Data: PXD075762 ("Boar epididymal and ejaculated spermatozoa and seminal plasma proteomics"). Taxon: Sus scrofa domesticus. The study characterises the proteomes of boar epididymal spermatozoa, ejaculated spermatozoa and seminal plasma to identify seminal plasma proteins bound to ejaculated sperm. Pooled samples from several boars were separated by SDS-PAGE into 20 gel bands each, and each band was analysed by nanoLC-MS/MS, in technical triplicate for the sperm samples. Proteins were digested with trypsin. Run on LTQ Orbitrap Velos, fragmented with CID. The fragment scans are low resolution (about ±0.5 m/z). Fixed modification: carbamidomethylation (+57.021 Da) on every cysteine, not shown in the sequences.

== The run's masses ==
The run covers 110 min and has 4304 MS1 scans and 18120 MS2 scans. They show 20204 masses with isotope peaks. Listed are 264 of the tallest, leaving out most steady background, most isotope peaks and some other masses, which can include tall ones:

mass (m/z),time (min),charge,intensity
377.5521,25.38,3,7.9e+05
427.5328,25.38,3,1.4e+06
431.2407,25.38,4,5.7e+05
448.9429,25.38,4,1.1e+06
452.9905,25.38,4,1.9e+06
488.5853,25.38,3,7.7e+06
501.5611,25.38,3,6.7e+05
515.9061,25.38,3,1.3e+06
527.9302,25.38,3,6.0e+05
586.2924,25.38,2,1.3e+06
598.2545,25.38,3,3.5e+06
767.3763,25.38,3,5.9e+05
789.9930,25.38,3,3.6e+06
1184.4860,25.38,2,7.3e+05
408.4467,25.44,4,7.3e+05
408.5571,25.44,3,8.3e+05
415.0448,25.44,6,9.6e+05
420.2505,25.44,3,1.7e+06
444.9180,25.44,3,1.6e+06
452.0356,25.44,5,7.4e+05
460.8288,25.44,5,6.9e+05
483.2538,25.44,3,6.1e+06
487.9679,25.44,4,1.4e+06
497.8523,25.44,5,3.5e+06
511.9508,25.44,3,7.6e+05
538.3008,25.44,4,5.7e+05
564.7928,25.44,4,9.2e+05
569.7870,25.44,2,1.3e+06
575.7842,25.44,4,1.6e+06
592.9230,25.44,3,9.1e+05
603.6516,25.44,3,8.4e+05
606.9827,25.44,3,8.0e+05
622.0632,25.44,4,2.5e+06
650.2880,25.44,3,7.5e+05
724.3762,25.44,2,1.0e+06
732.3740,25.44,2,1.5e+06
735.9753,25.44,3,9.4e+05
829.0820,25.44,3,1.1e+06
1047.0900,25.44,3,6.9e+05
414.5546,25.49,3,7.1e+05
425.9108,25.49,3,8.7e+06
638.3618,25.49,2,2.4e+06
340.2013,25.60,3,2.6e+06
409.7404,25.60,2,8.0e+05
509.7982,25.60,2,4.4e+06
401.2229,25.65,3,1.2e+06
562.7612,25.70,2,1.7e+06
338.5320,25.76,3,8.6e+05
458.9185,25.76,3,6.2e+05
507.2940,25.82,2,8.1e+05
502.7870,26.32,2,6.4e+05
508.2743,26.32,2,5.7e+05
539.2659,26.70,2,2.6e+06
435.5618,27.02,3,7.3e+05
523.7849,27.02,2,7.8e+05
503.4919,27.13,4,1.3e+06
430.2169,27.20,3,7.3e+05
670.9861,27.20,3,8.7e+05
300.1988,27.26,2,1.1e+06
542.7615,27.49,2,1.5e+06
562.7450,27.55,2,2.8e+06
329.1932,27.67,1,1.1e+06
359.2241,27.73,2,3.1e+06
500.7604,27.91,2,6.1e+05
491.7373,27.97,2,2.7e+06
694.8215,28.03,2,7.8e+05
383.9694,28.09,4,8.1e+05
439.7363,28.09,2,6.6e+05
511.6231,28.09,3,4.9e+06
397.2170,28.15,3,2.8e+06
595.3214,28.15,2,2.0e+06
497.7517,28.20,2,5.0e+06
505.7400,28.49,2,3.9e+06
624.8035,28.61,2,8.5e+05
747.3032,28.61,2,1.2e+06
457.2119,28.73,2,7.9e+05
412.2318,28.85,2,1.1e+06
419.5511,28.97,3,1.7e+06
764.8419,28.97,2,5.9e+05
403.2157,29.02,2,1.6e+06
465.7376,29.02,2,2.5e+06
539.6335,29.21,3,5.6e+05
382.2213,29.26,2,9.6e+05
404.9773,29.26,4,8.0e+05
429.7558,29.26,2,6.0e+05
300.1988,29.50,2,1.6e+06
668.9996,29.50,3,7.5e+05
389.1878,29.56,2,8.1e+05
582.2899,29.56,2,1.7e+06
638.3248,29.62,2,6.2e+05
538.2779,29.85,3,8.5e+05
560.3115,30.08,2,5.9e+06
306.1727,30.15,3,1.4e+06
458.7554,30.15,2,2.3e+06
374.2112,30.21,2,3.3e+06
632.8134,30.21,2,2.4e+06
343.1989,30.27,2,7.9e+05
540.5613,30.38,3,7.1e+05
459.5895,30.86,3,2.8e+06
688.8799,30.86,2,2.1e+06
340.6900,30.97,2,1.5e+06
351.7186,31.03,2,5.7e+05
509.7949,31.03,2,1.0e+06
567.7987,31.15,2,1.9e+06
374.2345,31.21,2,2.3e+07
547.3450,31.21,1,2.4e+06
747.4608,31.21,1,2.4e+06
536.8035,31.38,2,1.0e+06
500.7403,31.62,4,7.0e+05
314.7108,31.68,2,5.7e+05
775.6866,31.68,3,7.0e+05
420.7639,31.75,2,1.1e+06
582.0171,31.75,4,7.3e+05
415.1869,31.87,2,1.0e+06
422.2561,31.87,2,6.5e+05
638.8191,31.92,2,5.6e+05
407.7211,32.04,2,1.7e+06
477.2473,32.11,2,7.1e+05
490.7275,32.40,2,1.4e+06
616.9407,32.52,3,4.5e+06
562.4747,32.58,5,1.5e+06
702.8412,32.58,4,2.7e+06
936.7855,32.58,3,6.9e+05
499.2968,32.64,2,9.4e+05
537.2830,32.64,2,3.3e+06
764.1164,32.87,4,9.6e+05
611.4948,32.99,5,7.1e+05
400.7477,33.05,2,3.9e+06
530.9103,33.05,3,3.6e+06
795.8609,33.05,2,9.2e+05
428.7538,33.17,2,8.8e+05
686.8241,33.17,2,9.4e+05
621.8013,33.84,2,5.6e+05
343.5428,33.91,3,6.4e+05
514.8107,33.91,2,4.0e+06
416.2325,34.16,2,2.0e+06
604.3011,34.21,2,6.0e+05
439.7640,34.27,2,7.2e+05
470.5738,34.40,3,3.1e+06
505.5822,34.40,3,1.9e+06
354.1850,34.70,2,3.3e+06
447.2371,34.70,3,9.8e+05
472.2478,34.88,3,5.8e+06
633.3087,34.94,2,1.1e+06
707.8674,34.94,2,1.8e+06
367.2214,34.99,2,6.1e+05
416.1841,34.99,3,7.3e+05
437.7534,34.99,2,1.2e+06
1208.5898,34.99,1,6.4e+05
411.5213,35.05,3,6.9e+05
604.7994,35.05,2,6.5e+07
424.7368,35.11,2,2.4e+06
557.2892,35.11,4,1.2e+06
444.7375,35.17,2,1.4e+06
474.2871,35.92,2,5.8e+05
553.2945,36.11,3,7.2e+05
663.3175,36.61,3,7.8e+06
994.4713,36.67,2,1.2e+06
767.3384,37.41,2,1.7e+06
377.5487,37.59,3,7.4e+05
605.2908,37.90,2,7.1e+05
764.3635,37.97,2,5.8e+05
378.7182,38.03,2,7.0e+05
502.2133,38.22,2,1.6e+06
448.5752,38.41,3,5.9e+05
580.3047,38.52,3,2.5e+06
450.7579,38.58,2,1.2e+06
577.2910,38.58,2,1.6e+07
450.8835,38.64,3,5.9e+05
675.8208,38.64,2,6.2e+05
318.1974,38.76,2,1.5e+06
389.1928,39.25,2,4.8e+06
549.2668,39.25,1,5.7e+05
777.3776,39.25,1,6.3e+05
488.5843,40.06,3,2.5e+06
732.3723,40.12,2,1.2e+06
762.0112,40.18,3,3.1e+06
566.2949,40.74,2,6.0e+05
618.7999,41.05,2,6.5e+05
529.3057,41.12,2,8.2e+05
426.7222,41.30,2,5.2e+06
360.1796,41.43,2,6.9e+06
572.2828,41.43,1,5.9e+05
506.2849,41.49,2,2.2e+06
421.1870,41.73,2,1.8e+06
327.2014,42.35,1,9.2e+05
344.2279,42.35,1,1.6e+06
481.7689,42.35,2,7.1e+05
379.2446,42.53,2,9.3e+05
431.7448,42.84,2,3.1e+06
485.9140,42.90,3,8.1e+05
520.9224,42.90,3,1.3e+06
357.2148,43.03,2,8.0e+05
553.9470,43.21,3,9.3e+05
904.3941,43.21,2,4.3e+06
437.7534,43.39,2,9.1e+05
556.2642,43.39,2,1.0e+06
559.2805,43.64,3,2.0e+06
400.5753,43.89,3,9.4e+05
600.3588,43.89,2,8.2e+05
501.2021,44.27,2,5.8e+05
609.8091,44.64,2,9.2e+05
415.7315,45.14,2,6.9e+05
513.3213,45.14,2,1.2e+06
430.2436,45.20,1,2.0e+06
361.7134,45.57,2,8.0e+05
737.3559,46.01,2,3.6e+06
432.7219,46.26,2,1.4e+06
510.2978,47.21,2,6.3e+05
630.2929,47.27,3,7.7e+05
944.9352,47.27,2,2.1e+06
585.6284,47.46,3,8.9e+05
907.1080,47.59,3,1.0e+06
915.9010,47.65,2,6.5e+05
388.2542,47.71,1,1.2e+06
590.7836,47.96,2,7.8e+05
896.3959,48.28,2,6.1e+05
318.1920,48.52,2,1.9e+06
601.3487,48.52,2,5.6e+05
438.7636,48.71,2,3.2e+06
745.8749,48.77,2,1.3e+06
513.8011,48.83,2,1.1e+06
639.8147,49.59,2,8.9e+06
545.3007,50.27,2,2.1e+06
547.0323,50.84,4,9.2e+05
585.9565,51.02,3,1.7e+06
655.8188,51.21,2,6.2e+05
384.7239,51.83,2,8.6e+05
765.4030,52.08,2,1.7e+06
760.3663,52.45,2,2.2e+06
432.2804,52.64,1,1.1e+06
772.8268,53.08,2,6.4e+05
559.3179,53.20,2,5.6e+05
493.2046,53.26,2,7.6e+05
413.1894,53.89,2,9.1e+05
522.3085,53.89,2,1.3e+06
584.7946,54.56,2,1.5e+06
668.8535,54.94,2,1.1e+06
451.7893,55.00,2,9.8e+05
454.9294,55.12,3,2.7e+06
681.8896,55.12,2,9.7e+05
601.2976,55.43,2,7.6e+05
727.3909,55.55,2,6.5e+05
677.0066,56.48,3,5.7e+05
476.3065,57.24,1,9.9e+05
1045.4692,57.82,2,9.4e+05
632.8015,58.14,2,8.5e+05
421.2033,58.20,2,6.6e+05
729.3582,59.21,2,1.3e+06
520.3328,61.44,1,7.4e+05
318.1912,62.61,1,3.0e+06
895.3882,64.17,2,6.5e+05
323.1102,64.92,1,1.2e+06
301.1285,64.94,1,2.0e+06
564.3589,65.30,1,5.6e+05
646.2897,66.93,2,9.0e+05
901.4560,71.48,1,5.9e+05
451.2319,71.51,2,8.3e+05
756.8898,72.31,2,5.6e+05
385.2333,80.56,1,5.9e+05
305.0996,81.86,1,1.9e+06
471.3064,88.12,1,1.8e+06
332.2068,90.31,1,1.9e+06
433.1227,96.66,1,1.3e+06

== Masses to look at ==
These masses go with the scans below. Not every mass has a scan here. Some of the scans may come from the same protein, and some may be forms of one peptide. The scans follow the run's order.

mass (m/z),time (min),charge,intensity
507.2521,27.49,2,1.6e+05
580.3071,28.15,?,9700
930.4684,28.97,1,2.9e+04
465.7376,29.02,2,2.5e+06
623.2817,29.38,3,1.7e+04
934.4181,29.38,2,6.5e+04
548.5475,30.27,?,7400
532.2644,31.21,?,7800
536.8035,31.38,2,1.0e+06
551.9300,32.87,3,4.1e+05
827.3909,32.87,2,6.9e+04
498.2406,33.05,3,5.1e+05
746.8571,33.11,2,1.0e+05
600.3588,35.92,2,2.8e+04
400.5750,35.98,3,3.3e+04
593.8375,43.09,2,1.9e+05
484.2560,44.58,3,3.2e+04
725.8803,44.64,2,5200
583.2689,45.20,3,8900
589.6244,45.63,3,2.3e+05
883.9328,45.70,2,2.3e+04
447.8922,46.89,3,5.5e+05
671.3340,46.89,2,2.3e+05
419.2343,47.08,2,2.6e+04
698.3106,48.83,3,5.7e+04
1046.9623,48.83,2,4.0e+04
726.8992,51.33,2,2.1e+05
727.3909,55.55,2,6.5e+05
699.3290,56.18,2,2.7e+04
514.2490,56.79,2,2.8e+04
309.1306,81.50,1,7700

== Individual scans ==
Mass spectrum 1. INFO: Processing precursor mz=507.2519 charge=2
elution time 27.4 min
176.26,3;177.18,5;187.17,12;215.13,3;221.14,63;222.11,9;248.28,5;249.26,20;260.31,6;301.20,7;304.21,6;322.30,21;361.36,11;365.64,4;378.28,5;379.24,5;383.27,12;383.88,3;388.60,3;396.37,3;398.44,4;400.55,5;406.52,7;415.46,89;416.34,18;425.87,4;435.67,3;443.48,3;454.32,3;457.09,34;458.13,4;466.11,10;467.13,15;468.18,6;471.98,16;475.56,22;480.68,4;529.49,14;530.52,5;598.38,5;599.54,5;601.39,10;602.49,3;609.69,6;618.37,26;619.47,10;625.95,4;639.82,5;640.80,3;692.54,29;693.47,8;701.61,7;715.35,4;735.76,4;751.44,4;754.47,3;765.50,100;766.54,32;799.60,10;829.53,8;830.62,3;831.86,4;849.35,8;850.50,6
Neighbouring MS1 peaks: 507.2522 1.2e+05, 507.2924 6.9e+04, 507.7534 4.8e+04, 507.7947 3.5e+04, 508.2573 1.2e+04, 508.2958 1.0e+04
Fragment annotation: 221.14 (a_2), 249.26 (b_2), 260.31 (y_2), 361.36 (y_3), 378.28 (b_3-H2O), 383.27 (y_6++), 396.37 (b_3), 457.09 (y_7++), 601.39 (y_5-NH3), 602.49 (y_5-NH3 isotope), 618.37 (y_5), 619.47 (y_5 isotope), 754.47 (b_6), 765.50 (y_6), 766.54 (y_6 isotope)
Ranking: {"TFM[Oxidation]QETLK": "98%"}

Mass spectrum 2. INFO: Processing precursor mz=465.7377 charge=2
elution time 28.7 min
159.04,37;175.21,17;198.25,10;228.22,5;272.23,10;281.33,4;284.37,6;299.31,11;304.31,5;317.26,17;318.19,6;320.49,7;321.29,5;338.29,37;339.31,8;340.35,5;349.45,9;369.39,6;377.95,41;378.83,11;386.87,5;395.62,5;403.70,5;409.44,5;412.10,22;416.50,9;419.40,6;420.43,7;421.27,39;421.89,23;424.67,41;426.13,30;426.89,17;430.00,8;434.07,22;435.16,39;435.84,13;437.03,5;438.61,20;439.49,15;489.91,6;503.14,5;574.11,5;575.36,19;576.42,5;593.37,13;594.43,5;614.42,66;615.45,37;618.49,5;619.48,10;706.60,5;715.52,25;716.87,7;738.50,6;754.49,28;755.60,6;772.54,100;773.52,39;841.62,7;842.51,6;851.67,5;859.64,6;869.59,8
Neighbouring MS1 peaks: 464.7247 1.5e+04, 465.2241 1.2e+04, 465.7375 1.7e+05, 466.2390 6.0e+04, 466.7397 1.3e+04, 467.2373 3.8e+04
Fragment annotation: 159.04 (b_2), 175.21 (y_1), 198.25 (b_3-H2O), 299.31 (b_4-H2O), 317.26 (b_4), 338.29 (y_2), 349.45 (y_5-H2O++), 386.87 (y_6++), 575.36 (b_6-H2O), 576.42 (b_6-H2O isotope), 593.37 (b_6), 594.43 (b_6 isotope), 614.42 (y_4), 715.52 (y_5), 738.50 (b_7-H2O), 754.49 (y_6-H2O), 755.60 (y_6-H2O isotope), 772.54 (y_6), 773.52 (y_6 isotope), 859.64 (y_7)
Ranking: {"ASGTYLYR": "99%"}

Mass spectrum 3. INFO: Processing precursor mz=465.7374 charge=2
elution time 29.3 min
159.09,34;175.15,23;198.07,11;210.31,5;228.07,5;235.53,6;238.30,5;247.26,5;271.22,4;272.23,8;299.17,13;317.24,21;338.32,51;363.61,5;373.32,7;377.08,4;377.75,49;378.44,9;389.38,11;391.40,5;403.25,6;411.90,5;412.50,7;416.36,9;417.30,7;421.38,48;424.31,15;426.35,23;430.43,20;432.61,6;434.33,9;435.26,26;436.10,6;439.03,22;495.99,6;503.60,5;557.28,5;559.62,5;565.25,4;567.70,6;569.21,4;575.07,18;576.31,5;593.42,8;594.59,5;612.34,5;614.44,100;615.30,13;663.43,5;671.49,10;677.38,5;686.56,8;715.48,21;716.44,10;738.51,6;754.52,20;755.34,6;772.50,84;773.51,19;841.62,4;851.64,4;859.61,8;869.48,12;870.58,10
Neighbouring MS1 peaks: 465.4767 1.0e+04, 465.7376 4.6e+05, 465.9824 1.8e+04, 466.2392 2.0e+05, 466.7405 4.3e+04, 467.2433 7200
Same precursor as scan 2. The peaks in common include that scan's b_4, b_6, y_1, y_2, y_4, y_5, y_6 and y_7.
Fragment annotation: 159.09 (b_2), 175.15 (y_1), 299.17 (b_4-H2O), 317.24 (b_4), 338.32 (y_2), 377.75 (y_6-H2O++), 421.38 (y_7-H2O++), 430.43 (y_7++), 434.33 (y_3-NH3), 593.42 (b_6), 614.44 (y_4), 615.30 (y_4 isotope), 715.48 (y_5), 716.44 (y_5 isotope), 738.51 (b_7-H2O), 754.52 (y_6-H2O), 755.34 (y_6-H2O isotope), 772.50 (y_6), 773.51 (y_6 isotope), 859.61 (y_7)
Ranking: {"ASGTYLYR": "99%"}

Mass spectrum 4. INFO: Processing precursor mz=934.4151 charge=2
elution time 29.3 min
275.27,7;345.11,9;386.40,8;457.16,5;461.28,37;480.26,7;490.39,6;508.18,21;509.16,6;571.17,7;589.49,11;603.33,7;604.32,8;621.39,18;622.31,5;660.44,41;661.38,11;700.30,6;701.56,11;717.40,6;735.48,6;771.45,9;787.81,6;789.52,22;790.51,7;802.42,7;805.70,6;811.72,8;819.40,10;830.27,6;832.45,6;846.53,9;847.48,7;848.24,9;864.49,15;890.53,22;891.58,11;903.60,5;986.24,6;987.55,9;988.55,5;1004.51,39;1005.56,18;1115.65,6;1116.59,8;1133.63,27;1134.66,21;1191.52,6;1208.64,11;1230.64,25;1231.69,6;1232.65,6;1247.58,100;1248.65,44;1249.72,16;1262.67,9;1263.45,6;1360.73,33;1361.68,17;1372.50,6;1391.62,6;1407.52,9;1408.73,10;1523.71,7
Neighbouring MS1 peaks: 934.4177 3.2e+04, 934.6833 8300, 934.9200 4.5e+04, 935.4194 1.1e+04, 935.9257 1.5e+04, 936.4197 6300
Fragment annotation: 275.27 (y_2), 345.11 (b_3), 386.40 (y_3-H2O), 461.28 (y_4), 480.26 (a_4), 490.39 (b_4-H2O), 508.18 (b_4), 509.16 (b_4 isotope), 589.49 (y_5), 603.33 (b_5-H2O), 604.32 (b_5-NH3), 621.39 (b_5), 622.31 (b_5 isotope), 660.44 (y_6), 661.38 (y_6 isotope), 717.40 (b_6-H2O), 735.48 (b_6), 771.45 (y_7-H2O), 789.52 (y_7), 790.51 (y_7 isotope), 819.40 (y_14++), 846.53 (b_7-H2O), 864.49 (b_7), 890.53 (y_8), 891.58 (y_8 isotope), 987.55 (y_9-NH3), 988.55 (y_9-NH3 isotope), 1004.51 (y_9), 1005.56 (y_9 isotope), 1115.65 (y_10-H2O), 1116.59 (y_10-NH3), 1133.63 (y_10), 1134.66 (y_10 isotope), 1191.52 (b_10-NH3), 1208.64 (b_10), 1230.64 (y_11-NH3), 1231.69 (y_11-NH3 isotope), 1247.58 (y_11), 1248.65 (y_11 isotope), 1262.67 (b_11-NH3), 1360.73 (y_12), 1361.68 (y_12 isotope), 1523.71 (y_13)
Ranking: {"TENYINENTEAQGEQK": "99%"}

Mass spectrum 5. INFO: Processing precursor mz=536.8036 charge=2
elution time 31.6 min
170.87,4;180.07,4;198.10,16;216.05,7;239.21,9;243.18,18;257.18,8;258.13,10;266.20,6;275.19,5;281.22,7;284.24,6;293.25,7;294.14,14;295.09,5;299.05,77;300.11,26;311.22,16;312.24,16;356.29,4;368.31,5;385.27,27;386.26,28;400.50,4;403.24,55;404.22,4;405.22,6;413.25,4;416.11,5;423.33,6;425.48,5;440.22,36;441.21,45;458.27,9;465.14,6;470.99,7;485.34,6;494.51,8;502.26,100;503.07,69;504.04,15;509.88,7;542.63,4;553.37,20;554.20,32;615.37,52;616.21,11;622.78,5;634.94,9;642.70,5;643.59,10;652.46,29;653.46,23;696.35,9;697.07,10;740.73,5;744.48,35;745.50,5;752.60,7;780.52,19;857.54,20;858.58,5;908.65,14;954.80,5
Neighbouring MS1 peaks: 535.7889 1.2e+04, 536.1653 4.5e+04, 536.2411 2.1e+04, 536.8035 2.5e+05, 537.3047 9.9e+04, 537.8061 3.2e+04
Fragment annotation: 198.10 (b_2-H2O), 216.05 (b_2), 257.18 (y_2-H2O), 258.13 (y_2-NH3), 275.19 (y_2), 311.22 (b_3-H2O), 385.27 (y_3-H2O), 386.26 (y_3-NH3), 403.24 (y_3), 404.22 (y_3 isotope), 440.22 (b_4-H2O), 441.21 (b_4-NH3), 458.27 (b_4), 485.34 (y_4-NH3), 502.26 (y_4), 553.37 (b_5-H2O), 615.37 (y_5), 616.21 (y_5 isotope), 652.46 (b_6-H2O), 744.48 (y_6), 745.50 (y_6 isotope), 780.52 (b_7-H2O), 857.54 (y_7), 858.58 (y_7 isotope)
Ranking: {"QSIELVQQK": "99%"}

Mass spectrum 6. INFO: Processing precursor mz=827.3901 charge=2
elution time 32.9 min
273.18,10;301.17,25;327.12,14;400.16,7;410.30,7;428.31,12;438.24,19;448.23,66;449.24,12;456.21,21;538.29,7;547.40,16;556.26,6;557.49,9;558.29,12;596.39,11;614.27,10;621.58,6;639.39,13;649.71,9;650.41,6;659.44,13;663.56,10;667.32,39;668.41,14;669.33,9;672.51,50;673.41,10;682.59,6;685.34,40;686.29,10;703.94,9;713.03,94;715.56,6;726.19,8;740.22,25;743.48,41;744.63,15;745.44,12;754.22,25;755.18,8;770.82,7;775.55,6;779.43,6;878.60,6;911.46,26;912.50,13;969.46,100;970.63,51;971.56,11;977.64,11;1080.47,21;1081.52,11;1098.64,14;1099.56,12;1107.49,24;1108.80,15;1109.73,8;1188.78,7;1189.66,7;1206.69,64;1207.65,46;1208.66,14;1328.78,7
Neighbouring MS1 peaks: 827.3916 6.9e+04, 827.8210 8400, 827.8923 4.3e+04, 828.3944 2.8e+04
Fragment annotation: 327.12 (b_4), 400.16 (a_5), 410.30 (b_5-H2O), 428.31 (b_5), 448.23 (y_3), 449.24 (y_3 isotope), 538.29 (b_6-H2O), 547.40 (y_4), 556.26 (b_6), 667.32 (b_7-H2O), 668.41 (b_7-H2O isotope), 672.51 (b_13++), 685.34 (b_7), 686.29 (b_7 isotope), 713.03 (y_12++), 743.48 (y_6), 744.63 (y_6 isotope), 911.46 (b_9), 912.50 (b_9 isotope), 969.46 (y_8), 970.63 (y_8 isotope), 1080.47 (y_9-H2O), 1081.52 (y_9-H2O isotope), 1098.64 (y_9), 1099.56 (y_9 isotope), 1107.49 (b_11), 1188.78 (b_12-H2O), 1189.66 (b_12-NH3), 1206.69 (b_12), 1207.65 (b_12 isotope)
Ranking: {"GGDPTKEPEPVVHYE": "99%"}

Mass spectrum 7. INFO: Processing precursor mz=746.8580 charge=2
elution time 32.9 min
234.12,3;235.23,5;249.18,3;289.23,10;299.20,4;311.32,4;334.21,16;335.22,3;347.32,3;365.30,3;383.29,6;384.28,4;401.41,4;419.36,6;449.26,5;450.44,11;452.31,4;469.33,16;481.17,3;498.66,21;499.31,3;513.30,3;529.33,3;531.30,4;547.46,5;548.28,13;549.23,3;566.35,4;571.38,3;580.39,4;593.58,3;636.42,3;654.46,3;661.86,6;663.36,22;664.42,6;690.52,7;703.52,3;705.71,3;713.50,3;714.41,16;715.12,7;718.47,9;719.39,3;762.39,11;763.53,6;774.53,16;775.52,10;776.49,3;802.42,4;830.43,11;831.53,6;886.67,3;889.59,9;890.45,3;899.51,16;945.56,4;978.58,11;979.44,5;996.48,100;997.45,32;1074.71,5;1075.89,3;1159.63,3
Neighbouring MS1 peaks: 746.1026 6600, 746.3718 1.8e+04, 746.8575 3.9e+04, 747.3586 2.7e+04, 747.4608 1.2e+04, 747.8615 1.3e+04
Fragment annotation: 334.21 (b_3), 419.36 (y_4), 450.44 (y_8++), 469.33 (a_4), 498.66 (y_9++), 531.30 (y_5-NH3), 548.28 (y_5), 549.23 (y_5 isotope), 566.35 (a_5), 580.39 (y_10++), 661.86 (y_11++), 663.36 (y_6), 664.42 (y_6 isotope), 762.39 (y_7), 763.53 (y_7 isotope), 802.42 (a_7), 830.43 (b_7), 831.53 (b_7 isotope), 899.51 (y_8), 945.56 (b_8), 978.58 (y_9-H2O), 996.48 (y_9), 997.45 (y_9 isotope), 1159.63 (y_10)
Ranking: {"LGYYPHVDENTGK": "99%"}

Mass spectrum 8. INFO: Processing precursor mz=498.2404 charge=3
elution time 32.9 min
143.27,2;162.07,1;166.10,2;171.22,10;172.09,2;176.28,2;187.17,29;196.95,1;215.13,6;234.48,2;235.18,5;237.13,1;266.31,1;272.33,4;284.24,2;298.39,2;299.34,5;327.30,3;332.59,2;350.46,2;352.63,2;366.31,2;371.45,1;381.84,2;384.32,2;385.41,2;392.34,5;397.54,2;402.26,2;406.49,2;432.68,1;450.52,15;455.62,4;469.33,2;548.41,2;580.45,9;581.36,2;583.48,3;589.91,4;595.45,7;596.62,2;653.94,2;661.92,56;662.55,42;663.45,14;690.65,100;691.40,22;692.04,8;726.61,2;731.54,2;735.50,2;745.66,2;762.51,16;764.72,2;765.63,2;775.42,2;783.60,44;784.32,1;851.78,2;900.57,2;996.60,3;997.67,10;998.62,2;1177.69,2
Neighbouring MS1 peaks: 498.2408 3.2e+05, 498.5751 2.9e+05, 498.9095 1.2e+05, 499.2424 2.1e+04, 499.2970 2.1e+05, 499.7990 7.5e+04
The same neutral mass as scan 7, at another charge and at about the same time. The peaks in common include that scan's y_5, y_7, y_8++, y_9, y_10++ and y_11++.
Fragment annotation: 171.22 (b_2), 187.17 (y_2-NH3), 381.84 (y_7++), 450.52 (y_8++), 548.41 (y_5), 580.45 (y_10++), 661.92 (y_11++), 690.65 (y_12++), 762.51 (y_7), 996.60 (y_9)
Ranking: {"LGYYPHVDENTGK": "99%"}

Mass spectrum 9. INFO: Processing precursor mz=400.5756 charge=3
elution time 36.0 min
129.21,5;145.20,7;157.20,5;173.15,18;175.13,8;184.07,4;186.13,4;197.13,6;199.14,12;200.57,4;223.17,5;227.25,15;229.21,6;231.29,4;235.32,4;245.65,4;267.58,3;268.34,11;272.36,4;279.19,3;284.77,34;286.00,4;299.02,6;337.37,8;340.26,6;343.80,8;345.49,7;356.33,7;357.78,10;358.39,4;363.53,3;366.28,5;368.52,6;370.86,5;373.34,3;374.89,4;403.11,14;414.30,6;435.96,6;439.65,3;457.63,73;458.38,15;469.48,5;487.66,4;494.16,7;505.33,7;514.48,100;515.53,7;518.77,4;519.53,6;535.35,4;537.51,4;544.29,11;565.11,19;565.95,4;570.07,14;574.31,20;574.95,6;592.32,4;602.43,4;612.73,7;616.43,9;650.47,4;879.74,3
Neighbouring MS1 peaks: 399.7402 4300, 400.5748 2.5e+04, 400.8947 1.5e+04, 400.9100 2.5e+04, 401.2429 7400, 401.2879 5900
Fragment annotation: 145.20 (a_2), 173.15 (b_2), 268.34 (b_3-H2O), 357.78 (y_7++), 373.34 (b_4), 414.30 (y_8++), 457.63 (y_9++ or y_4), 514.48 (y_10++), 565.11 (y_11++)
Ranking: {"ATLSIGSIPGRK": "99%"}

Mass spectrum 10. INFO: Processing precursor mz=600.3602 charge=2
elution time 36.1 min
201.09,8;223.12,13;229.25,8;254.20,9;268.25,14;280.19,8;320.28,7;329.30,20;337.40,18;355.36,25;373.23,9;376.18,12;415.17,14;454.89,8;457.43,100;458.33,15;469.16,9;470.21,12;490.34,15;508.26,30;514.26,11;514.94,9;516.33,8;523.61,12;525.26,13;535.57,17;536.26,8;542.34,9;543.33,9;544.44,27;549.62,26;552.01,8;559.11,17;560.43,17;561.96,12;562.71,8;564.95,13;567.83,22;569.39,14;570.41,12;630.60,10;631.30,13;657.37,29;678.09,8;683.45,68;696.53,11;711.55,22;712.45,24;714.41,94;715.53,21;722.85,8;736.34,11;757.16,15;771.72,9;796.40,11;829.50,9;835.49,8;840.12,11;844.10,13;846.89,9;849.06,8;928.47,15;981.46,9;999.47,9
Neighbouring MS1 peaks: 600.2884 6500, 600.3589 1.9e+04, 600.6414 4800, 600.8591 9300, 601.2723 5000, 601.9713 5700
The same neutral mass as scan 9, at another charge and at about the same time. The peaks in common include scan 9's b_4, y_10++ and y_11++.
Fragment annotation: 268.25 (b_3-H2O), 320.28 (y_6-H2O++), 329.30 (y_6++), 373.23 (b_4), 457.43 (y_4), 514.26 (y_10++), 525.26 (b_6-H2O), 564.95 (y_11++), 657.37 (y_6), 714.41 (y_7), 715.53 (y_7 isotope)
Ranking: {"ATLSIGSIPGRK": "99%"}

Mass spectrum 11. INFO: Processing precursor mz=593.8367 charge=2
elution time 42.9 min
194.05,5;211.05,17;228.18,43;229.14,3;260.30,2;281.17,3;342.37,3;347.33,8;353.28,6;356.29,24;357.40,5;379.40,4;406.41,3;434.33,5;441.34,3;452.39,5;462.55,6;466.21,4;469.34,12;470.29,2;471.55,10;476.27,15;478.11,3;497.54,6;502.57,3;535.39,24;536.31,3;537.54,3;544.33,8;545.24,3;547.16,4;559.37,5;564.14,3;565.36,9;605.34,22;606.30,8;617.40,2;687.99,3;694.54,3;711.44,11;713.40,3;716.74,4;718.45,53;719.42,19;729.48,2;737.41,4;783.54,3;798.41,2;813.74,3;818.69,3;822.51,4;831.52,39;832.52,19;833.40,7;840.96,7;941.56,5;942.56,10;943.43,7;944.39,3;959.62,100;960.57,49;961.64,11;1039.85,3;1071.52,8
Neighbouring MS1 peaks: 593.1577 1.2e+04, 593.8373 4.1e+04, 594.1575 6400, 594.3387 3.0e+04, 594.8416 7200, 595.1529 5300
Fragment annotation: 211.05 (b_2-NH3), 228.18 (b_2), 260.30 (y_2), 347.33 (y_3), 356.29 (b_3), 357.40 (b_3 isotope), 441.34 (a_4), 452.39 (b_4-NH3), 469.34 (b_4), 470.29 (b_4 isotope), 471.55 (y_8-H2O++), 476.27 (y_4), 535.39 (y_9-H2O++), 544.33 (y_9++), 565.36 (b_5-NH3), 605.34 (y_5), 606.30 (y_5 isotope), 711.44 (b_6), 718.45 (y_6), 719.42 (y_6 isotope), 822.51 (b_7-H2O), 831.52 (y_7), 832.52 (y_7 isotope), 941.56 (y_8-H2O), 942.56 (y_8-NH3), 943.43 (y_8-NH3 isotope), 959.62 (y_8), 960.57 (y_8 isotope)
Ranking: {"VQQILEESLK": "99%"}

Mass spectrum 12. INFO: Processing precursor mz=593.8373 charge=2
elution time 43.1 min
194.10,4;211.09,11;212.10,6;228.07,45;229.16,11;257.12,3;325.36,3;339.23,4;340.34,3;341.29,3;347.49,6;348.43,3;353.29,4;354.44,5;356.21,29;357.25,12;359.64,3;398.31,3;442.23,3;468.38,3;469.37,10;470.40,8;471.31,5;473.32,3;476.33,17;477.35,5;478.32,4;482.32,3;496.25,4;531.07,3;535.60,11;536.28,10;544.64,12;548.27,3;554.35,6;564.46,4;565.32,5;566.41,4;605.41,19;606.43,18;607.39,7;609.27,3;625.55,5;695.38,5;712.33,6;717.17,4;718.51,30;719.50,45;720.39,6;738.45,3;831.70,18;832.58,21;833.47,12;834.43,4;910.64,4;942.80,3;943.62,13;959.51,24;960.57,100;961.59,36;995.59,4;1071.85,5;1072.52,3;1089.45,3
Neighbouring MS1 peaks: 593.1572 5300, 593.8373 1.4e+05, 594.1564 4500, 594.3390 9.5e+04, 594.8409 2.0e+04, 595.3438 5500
The same precursor as scan 11 and at about the same time. The peaks in common include that scan's b_3, b_4, y_4, y_5, y_6, y_7, y_8 and y_9++.
Fragment annotation: 211.09 (b_2-NH3), 228.07 (b_2), 339.23 (b_3-NH3), 356.21 (b_3), 469.37 (b_4), 476.33 (y_4), 477.35 (y_4 isotope), 535.60 (y_9-H2O++), 544.64 (y_9++), 564.46 (b_5-H2O), 565.32 (b_5-NH3), 605.41 (y_5), 718.51 (y_6), 831.70 (y_7), 959.51 (y_8)
Ranking: {"VQQILEESLK": "99%"}

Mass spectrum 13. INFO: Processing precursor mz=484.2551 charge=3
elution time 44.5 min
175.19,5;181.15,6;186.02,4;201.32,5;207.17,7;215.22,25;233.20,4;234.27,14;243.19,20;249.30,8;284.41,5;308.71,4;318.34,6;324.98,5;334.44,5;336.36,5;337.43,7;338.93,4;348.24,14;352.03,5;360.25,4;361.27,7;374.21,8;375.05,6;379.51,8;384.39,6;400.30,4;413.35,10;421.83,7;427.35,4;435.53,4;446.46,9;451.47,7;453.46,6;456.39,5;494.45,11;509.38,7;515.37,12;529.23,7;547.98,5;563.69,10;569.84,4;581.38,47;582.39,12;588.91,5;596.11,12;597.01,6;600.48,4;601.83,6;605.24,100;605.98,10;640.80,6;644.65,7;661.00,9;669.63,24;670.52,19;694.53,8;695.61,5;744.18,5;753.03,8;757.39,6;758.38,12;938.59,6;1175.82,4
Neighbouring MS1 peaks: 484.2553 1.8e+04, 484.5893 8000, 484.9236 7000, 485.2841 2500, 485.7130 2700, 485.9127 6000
Fragment annotation: 215.22 (a_2), 234.27 (y_2), 243.19 (b_2), 379.51 (b_6++), 494.45 (y_4), 547.98 (y_9++), 581.38 (y_5), 582.39 (y_5 isotope), 596.11 (y_10-H2O++), 605.24 (y_10++), 669.63 (y_11++), 694.53 (y_6), 757.39 (b_6), 938.59 (y_8)
Ranking: {"LENREDLSFLSK": "99%"}

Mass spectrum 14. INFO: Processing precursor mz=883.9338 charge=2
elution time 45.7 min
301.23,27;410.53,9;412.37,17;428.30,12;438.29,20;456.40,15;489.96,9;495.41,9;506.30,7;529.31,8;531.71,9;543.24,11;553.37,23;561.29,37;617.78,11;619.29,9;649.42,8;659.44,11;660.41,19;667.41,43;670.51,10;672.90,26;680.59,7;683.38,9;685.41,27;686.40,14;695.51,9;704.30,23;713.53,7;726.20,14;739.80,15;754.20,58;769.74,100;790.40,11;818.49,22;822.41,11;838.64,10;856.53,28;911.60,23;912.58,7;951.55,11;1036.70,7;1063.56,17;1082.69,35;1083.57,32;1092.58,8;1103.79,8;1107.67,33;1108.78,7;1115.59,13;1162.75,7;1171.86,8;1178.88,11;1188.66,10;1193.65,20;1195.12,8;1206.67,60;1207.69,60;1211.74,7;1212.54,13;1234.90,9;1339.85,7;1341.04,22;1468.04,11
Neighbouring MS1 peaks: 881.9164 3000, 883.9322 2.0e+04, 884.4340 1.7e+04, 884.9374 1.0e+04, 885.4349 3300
Relative to scan 6, the neutral mass is about 113.09 Da heavier. Recurring here: that scan's b_5, b_7, b_9, b_11 and b_12. Shifted by that mass: scan 6's y_3 to 561.29 (y_4 here), y_4 to 660.41 (y_5 here), y_6 to 856.53 (y_7 here), y_8 to 1082.69 (y_9 here), y_9 to 1211.74 (y_10 here).
Fragment annotation: 428.30 (b_5), 456.40 (b_9++), 543.24 (y_4-H2O), 561.29 (y_4), 660.41 (y_5), 667.41 (b_7-H2O), 670.51 (y_11++), 685.41 (b_7), 686.40 (b_7 isotope), 754.20 (b_14++), 769.74 (y_13++), 856.53 (y_7), 911.60 (b_9), 912.58 (b_9 isotope), 1082.69 (y_9), 1107.67 (b_11), 1108.78 (b_11 isotope), 1188.66 (b_12-H2O), 1193.65 (y_10-H2O), 1206.67 (b_12), 1211.74 (y_10), 1339.85 (y_11)
Ranking: {"GGDPTKEPEPVVHYEI": "99%"}

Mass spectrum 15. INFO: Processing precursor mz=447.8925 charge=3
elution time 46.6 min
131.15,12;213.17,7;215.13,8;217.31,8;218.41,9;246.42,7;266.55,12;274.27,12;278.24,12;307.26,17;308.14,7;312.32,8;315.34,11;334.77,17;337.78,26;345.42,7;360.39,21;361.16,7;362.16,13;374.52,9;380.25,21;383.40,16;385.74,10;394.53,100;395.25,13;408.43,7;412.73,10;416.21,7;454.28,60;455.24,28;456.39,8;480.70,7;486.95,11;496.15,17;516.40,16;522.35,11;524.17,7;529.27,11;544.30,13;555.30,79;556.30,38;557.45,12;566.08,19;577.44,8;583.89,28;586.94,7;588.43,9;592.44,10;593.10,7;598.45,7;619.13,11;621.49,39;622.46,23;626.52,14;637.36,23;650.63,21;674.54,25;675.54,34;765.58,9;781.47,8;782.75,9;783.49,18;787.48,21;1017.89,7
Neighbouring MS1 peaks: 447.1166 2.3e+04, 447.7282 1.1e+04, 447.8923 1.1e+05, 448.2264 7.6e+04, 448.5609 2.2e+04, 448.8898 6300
Fragment annotation: 131.15 (a_2), 278.24 (y_4++), 307.26 (y_2), 315.34 (b_3), 334.77 (y_5++), 337.78 (b_6++), 383.40 (y_6-H2O++), 394.53 (b_7++), 395.25 (b_4-NH3 or y_9+++), 454.28 (y_3), 555.30 (y_4), 556.30 (y_4 isotope), 592.44 (y_9++), 598.45 (b_10++), 674.54 (b_6), 783.49 (y_6), 787.48 (b_7)
Ranking: {"SARPFDLTFCK": "99%"}

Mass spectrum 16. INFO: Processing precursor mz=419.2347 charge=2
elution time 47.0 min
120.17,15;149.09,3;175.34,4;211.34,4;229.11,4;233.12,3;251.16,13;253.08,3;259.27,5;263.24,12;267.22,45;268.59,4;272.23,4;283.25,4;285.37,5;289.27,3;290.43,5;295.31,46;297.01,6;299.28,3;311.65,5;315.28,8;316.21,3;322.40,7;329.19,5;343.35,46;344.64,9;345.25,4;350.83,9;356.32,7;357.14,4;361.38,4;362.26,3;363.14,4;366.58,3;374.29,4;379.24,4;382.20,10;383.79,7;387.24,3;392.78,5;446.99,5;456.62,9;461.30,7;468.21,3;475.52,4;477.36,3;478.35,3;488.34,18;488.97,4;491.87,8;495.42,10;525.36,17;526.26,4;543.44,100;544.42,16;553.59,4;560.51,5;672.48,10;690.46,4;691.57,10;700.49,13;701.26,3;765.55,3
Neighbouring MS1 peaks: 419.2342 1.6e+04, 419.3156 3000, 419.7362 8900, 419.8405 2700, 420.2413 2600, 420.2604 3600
Fragment annotation: 175.34 (y_1), 267.22 (a_2), 295.31 (b_2), 343.35 (y_3), 382.20 (b_3), 456.62 (y_4), 477.36 (b_4-H2O), 495.42 (b_4), 525.36 (y_5-H2O), 526.26 (y_5-H2O isotope), 543.44 (y_5), 544.42 (y_5 isotope), 672.48 (y_6-H2O), 690.46 (y_6)
Ranking: {"FFSIAPR": "99%"}

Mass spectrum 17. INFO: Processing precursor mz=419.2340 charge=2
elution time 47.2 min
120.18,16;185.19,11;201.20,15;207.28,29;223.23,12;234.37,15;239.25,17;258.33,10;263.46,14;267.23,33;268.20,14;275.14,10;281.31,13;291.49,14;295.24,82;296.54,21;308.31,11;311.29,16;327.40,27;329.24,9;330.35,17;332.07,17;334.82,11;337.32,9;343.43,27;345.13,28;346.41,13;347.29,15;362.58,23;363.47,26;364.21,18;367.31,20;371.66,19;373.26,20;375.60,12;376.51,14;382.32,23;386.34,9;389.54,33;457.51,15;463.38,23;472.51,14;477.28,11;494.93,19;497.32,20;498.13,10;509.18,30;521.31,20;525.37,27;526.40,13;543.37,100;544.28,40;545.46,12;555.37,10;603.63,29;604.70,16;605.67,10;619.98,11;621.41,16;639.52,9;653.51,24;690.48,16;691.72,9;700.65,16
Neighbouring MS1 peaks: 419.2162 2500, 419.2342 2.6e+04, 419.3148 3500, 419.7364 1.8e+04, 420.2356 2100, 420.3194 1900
The same precursor as scan 16 and at about the same time. Recurring here: scan 16's b_2, b_3, y_3, y_5 and y_6.
Fragment annotation: 267.23 (a_2), 295.24 (b_2), 343.43 (y_3), 364.21 (b_3-H2O), 382.32 (b_3), 477.28 (b_4-H2O), 543.37 (y_5), 544.28 (y_5 isotope), 690.48 (y_6)
Ranking: {"FFSIAPR": "85%"}

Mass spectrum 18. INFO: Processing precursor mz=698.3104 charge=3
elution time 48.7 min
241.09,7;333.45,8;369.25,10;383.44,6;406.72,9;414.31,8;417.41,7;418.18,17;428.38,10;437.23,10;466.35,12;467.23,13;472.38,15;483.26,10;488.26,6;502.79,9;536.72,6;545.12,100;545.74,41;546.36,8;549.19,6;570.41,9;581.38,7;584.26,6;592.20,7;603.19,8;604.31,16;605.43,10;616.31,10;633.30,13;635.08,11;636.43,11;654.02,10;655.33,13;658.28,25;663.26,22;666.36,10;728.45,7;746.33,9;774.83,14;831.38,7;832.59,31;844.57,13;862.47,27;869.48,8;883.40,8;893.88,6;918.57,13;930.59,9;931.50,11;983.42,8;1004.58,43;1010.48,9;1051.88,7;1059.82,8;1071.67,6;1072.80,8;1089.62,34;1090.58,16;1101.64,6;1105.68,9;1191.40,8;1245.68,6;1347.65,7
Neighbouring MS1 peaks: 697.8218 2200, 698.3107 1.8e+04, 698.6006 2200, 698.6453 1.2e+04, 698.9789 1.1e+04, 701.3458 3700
Fragment annotation: 417.41 (y_4), 488.26 (y_5), 502.79 (b_10++), 545.12 (y_10++), 616.31 (y_12++), 774.83 (b_14++), 832.59 (y_8), 862.47 (b_8), 931.50 (b_18++), 1004.58 (b_10), 1071.67 (y_10-H2O), 1089.62 (y_10), 1090.58 (y_10 isotope), 1101.64 (b_11)
Ranking: {"M[Oxidation]AADLSQEAAPCWTGAGQGR": "90%"}

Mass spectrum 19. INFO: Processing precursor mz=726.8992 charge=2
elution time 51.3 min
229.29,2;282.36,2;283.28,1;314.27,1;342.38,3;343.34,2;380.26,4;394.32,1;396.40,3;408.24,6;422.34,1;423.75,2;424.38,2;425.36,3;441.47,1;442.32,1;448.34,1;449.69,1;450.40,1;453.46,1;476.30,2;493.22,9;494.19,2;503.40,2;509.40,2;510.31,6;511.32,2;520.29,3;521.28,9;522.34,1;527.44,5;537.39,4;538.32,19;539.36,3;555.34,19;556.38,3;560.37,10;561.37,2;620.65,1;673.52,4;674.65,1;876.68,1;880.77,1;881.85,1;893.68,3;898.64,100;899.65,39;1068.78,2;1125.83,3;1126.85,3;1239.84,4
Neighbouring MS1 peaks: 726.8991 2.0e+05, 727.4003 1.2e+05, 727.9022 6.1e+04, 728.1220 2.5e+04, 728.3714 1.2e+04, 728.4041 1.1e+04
Fragment annotation: 425.36 (b_5-NH3), 503.40 (y_4), 527.44 (a_6), 537.39 (b_6-H2O), 538.32 (b_6-NH3), 539.36 (b_6-NH3 isotope), 555.34 (b_6), 556.38 (b_6 isotope), 560.37 (y_5), 561.37 (y_5 isotope), 673.52 (y_6), 674.65 (y_6 isotope), 893.68 (b_9), 898.64 (y_8), 899.65 (y_8 isotope), 1068.78 (y_10), 1125.83 (y_11), 1239.84 (y_12)
Ranking: {"NVNGGIPQLGSLQR": "99%"}

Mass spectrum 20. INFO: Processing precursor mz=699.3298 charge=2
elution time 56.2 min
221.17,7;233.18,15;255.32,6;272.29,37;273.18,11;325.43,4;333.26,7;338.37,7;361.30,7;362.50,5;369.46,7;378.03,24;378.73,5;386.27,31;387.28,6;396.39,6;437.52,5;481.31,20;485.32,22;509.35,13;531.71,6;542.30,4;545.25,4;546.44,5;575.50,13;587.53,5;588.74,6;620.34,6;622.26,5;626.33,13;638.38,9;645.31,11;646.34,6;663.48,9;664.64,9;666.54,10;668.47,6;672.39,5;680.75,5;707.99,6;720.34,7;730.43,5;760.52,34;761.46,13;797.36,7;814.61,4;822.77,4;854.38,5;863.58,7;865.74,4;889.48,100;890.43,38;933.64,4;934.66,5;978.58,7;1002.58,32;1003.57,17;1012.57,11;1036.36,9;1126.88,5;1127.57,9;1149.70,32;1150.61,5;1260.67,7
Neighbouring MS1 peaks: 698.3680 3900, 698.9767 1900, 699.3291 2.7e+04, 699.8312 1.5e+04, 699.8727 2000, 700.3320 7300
Fragment annotation: 221.17 (a_2), 255.32 (y_2-NH3), 272.29 (y_2), 386.27 (y_3), 387.28 (y_3 isotope), 396.39 (b_3), 481.31 (a_4), 485.32 (y_4), 509.35 (b_4), 575.50 (y_9++), 620.34 (b_5-H2O), 638.38 (b_5), 645.31 (y_5), 646.34 (y_5 isotope), 760.52 (y_6), 761.46 (y_6 isotope), 889.48 (y_7), 890.43 (y_7 isotope), 1002.58 (y_8), 1003.57 (y_8 isotope), 1012.57 (b_8), 1149.70 (y_9), 1150.61 (y_9 isotope)
Ranking: {"FTFIEDCVNPR": "99%"}

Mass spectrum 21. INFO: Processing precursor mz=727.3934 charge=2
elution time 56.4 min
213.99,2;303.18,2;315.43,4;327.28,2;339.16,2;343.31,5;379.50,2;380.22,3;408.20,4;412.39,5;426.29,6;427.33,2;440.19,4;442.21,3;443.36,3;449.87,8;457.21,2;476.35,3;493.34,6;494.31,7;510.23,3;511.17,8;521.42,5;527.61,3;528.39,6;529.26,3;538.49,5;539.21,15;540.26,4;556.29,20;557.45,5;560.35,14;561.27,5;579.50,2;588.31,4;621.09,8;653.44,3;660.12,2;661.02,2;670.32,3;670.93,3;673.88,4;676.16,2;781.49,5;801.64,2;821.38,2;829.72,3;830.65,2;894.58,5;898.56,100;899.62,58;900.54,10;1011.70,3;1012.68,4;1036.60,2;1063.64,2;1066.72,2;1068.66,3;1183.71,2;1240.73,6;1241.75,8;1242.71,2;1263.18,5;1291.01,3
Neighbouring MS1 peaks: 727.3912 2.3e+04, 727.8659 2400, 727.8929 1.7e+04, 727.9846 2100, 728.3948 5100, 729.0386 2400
Relative to scan 19, the neutral mass is about 0.99 Da heavier. Shared peaks include scan 19's y_5, y_8 and y_10.
Fragment annotation: 303.18 (y_2), 426.29 (b_5-NH3), 427.33 (b_5-NH3 isotope), 443.36 (b_5), 449.87 (y_8++), 528.39 (a_6), 539.21 (b_6-NH3), 540.26 (b_6-NH3 isotope), 556.29 (b_6), 557.45 (b_6 isotope), 560.35 (y_5), 561.27 (y_5 isotope), 621.09 (y_12++), 653.44 (b_7), 781.49 (b_8), 894.58 (b_9), 898.56 (y_8), 899.62 (y_8 isotope), 1011.70 (y_9), 1068.66 (y_10), 1240.73 (y_12)
Ranking: {"NVN[Deamidated]GGIPQLGSLQR": "98%"}

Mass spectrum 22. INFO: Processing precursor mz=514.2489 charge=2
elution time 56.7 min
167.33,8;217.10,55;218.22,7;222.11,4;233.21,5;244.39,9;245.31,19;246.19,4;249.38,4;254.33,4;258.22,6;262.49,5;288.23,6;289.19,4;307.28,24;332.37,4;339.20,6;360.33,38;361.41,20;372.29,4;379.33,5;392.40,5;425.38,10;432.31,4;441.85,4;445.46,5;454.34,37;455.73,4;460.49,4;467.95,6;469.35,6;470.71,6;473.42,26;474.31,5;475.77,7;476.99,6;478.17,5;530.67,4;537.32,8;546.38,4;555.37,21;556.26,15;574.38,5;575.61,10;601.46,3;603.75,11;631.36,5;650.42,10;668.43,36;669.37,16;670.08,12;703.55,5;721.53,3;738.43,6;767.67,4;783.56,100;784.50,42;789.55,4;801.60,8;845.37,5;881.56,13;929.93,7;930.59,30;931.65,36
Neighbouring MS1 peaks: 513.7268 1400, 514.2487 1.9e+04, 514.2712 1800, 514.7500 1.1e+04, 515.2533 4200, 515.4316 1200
Compared with scan 15, the neutral mass is about 314.17 Da lighter. Shared peaks include scan 15's y_2, y_3, y_4 and y_6. Shifted by that mass: scan 15's b_6 to 360.33 (b_3 here), b_7 to 473.42 (b_4 here).
Fragment annotation: 245.31 (b_2), 307.28 (y_2), 332.37 (a_3), 360.33 (b_3), 392.40 (y_6++), 454.34 (y_3), 473.42 (b_4), 474.31 (b_4 isotope), 537.32 (y_4-H2O), 555.37 (y_4), 574.38 (b_5), 650.42 (y_5-H2O), 668.43 (y_5), 669.37 (y_5 isotope), 703.55 (b_6-H2O), 721.53 (b_6), 783.56 (y_6), 784.50 (y_6 isotope), 881.56 (b_7), 930.59 (y_7)
Ranking: {"PFDLTFCK": "99%"}

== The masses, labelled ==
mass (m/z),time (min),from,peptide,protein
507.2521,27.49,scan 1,TFM[Oxidation]QETLK,SPAM1
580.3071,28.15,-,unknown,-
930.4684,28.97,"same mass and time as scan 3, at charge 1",ASGTYLYR,Uncharacterized protein (A0A4X1VHR3)
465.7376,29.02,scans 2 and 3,ASGTYLYR,Uncharacterized protein (A0A4X1VHR3)
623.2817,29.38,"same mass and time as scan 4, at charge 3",TENYINENTEAQGEQK,Leucine-rich repeat-containing protein 37A2 (A0A480K3B4)
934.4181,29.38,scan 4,TENYINENTEAQGEQK,Leucine-rich repeat-containing protein 37A2 (A0A480K3B4)
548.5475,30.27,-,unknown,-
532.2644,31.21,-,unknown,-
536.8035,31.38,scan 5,QSIELVQQK,SPAM1
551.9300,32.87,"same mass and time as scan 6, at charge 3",GGDPTKEPEPVVHYE,NDUFB8
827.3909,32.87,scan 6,GGDPTKEPEPVVHYE,NDUFB8
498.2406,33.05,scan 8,LGYYPHVDENTGK,SPAM1
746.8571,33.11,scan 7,LGYYPHVDENTGK,SPAM1
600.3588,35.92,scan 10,ATLSIGSIPGRK,Fibrous sheath CABYR-binding protein (A0A8D1ARU7)
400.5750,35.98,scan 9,ATLSIGSIPGRK,Fibrous sheath CABYR-binding protein (A0A8D1ARU7)
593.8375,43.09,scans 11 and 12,VQQILEESLK,DYNLT2
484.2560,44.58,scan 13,LENREDLSFLSK,Outer dynein arm-docking complex subunit 4 (A0A8D1T7N7)
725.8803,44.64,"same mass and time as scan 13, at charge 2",LENREDLSFLSK,Outer dynein arm-docking complex subunit 4 (A0A8D1T7N7)
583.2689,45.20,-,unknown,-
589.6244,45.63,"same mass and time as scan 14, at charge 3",GGDPTKEPEPVVHYEI,NDUFB8
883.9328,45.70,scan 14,GGDPTKEPEPVVHYEI,NDUFB8
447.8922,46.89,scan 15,SARPFDLTFCK,RNASE10
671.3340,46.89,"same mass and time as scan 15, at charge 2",SARPFDLTFCK,RNASE10
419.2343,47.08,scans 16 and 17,FFSIAPR,SERPINA1
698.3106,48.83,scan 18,M[Oxidation]AADLSQEAAPCWTGAGQGR,GPC2
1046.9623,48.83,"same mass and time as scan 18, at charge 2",M[Oxidation]AADLSQEAAPCWTGAGQGR,GPC2
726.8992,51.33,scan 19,NVNGGIPQLGSLQR,SPAM1
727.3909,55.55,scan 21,NVN[Deamidated]GGIPQLGSLQR,SPAM1
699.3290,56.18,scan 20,FTFIEDCVNPR,T-complex protein 1 subunit zeta-2 (A0A8D0LIV4)
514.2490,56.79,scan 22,PFDLTFCK,RNASE10
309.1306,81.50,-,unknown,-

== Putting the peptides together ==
- Scans 1, 5, 7, 8, 19 and 21: 4 peptides of Hyaluronidase (SPAM1, A0A8D0XRK2). These scans cover residues 96-122, 167-175 and 198-205 of its 493 residues.
- Scans 6 and 14: 2 peptides of NADH dehydrogenase [ubiquinone] 1 beta subcomplex subunit 8, mitochondrial (NDUFB8, F1RWL7). These scans cover residues 171-186 of its 186 residues.
- Scans 15 and 22: 2 peptides of Inactive ribonuclease-like protein 10 (RNASE10, Q8SPJ0). These scans cover residues 166-176 of its 213 residues.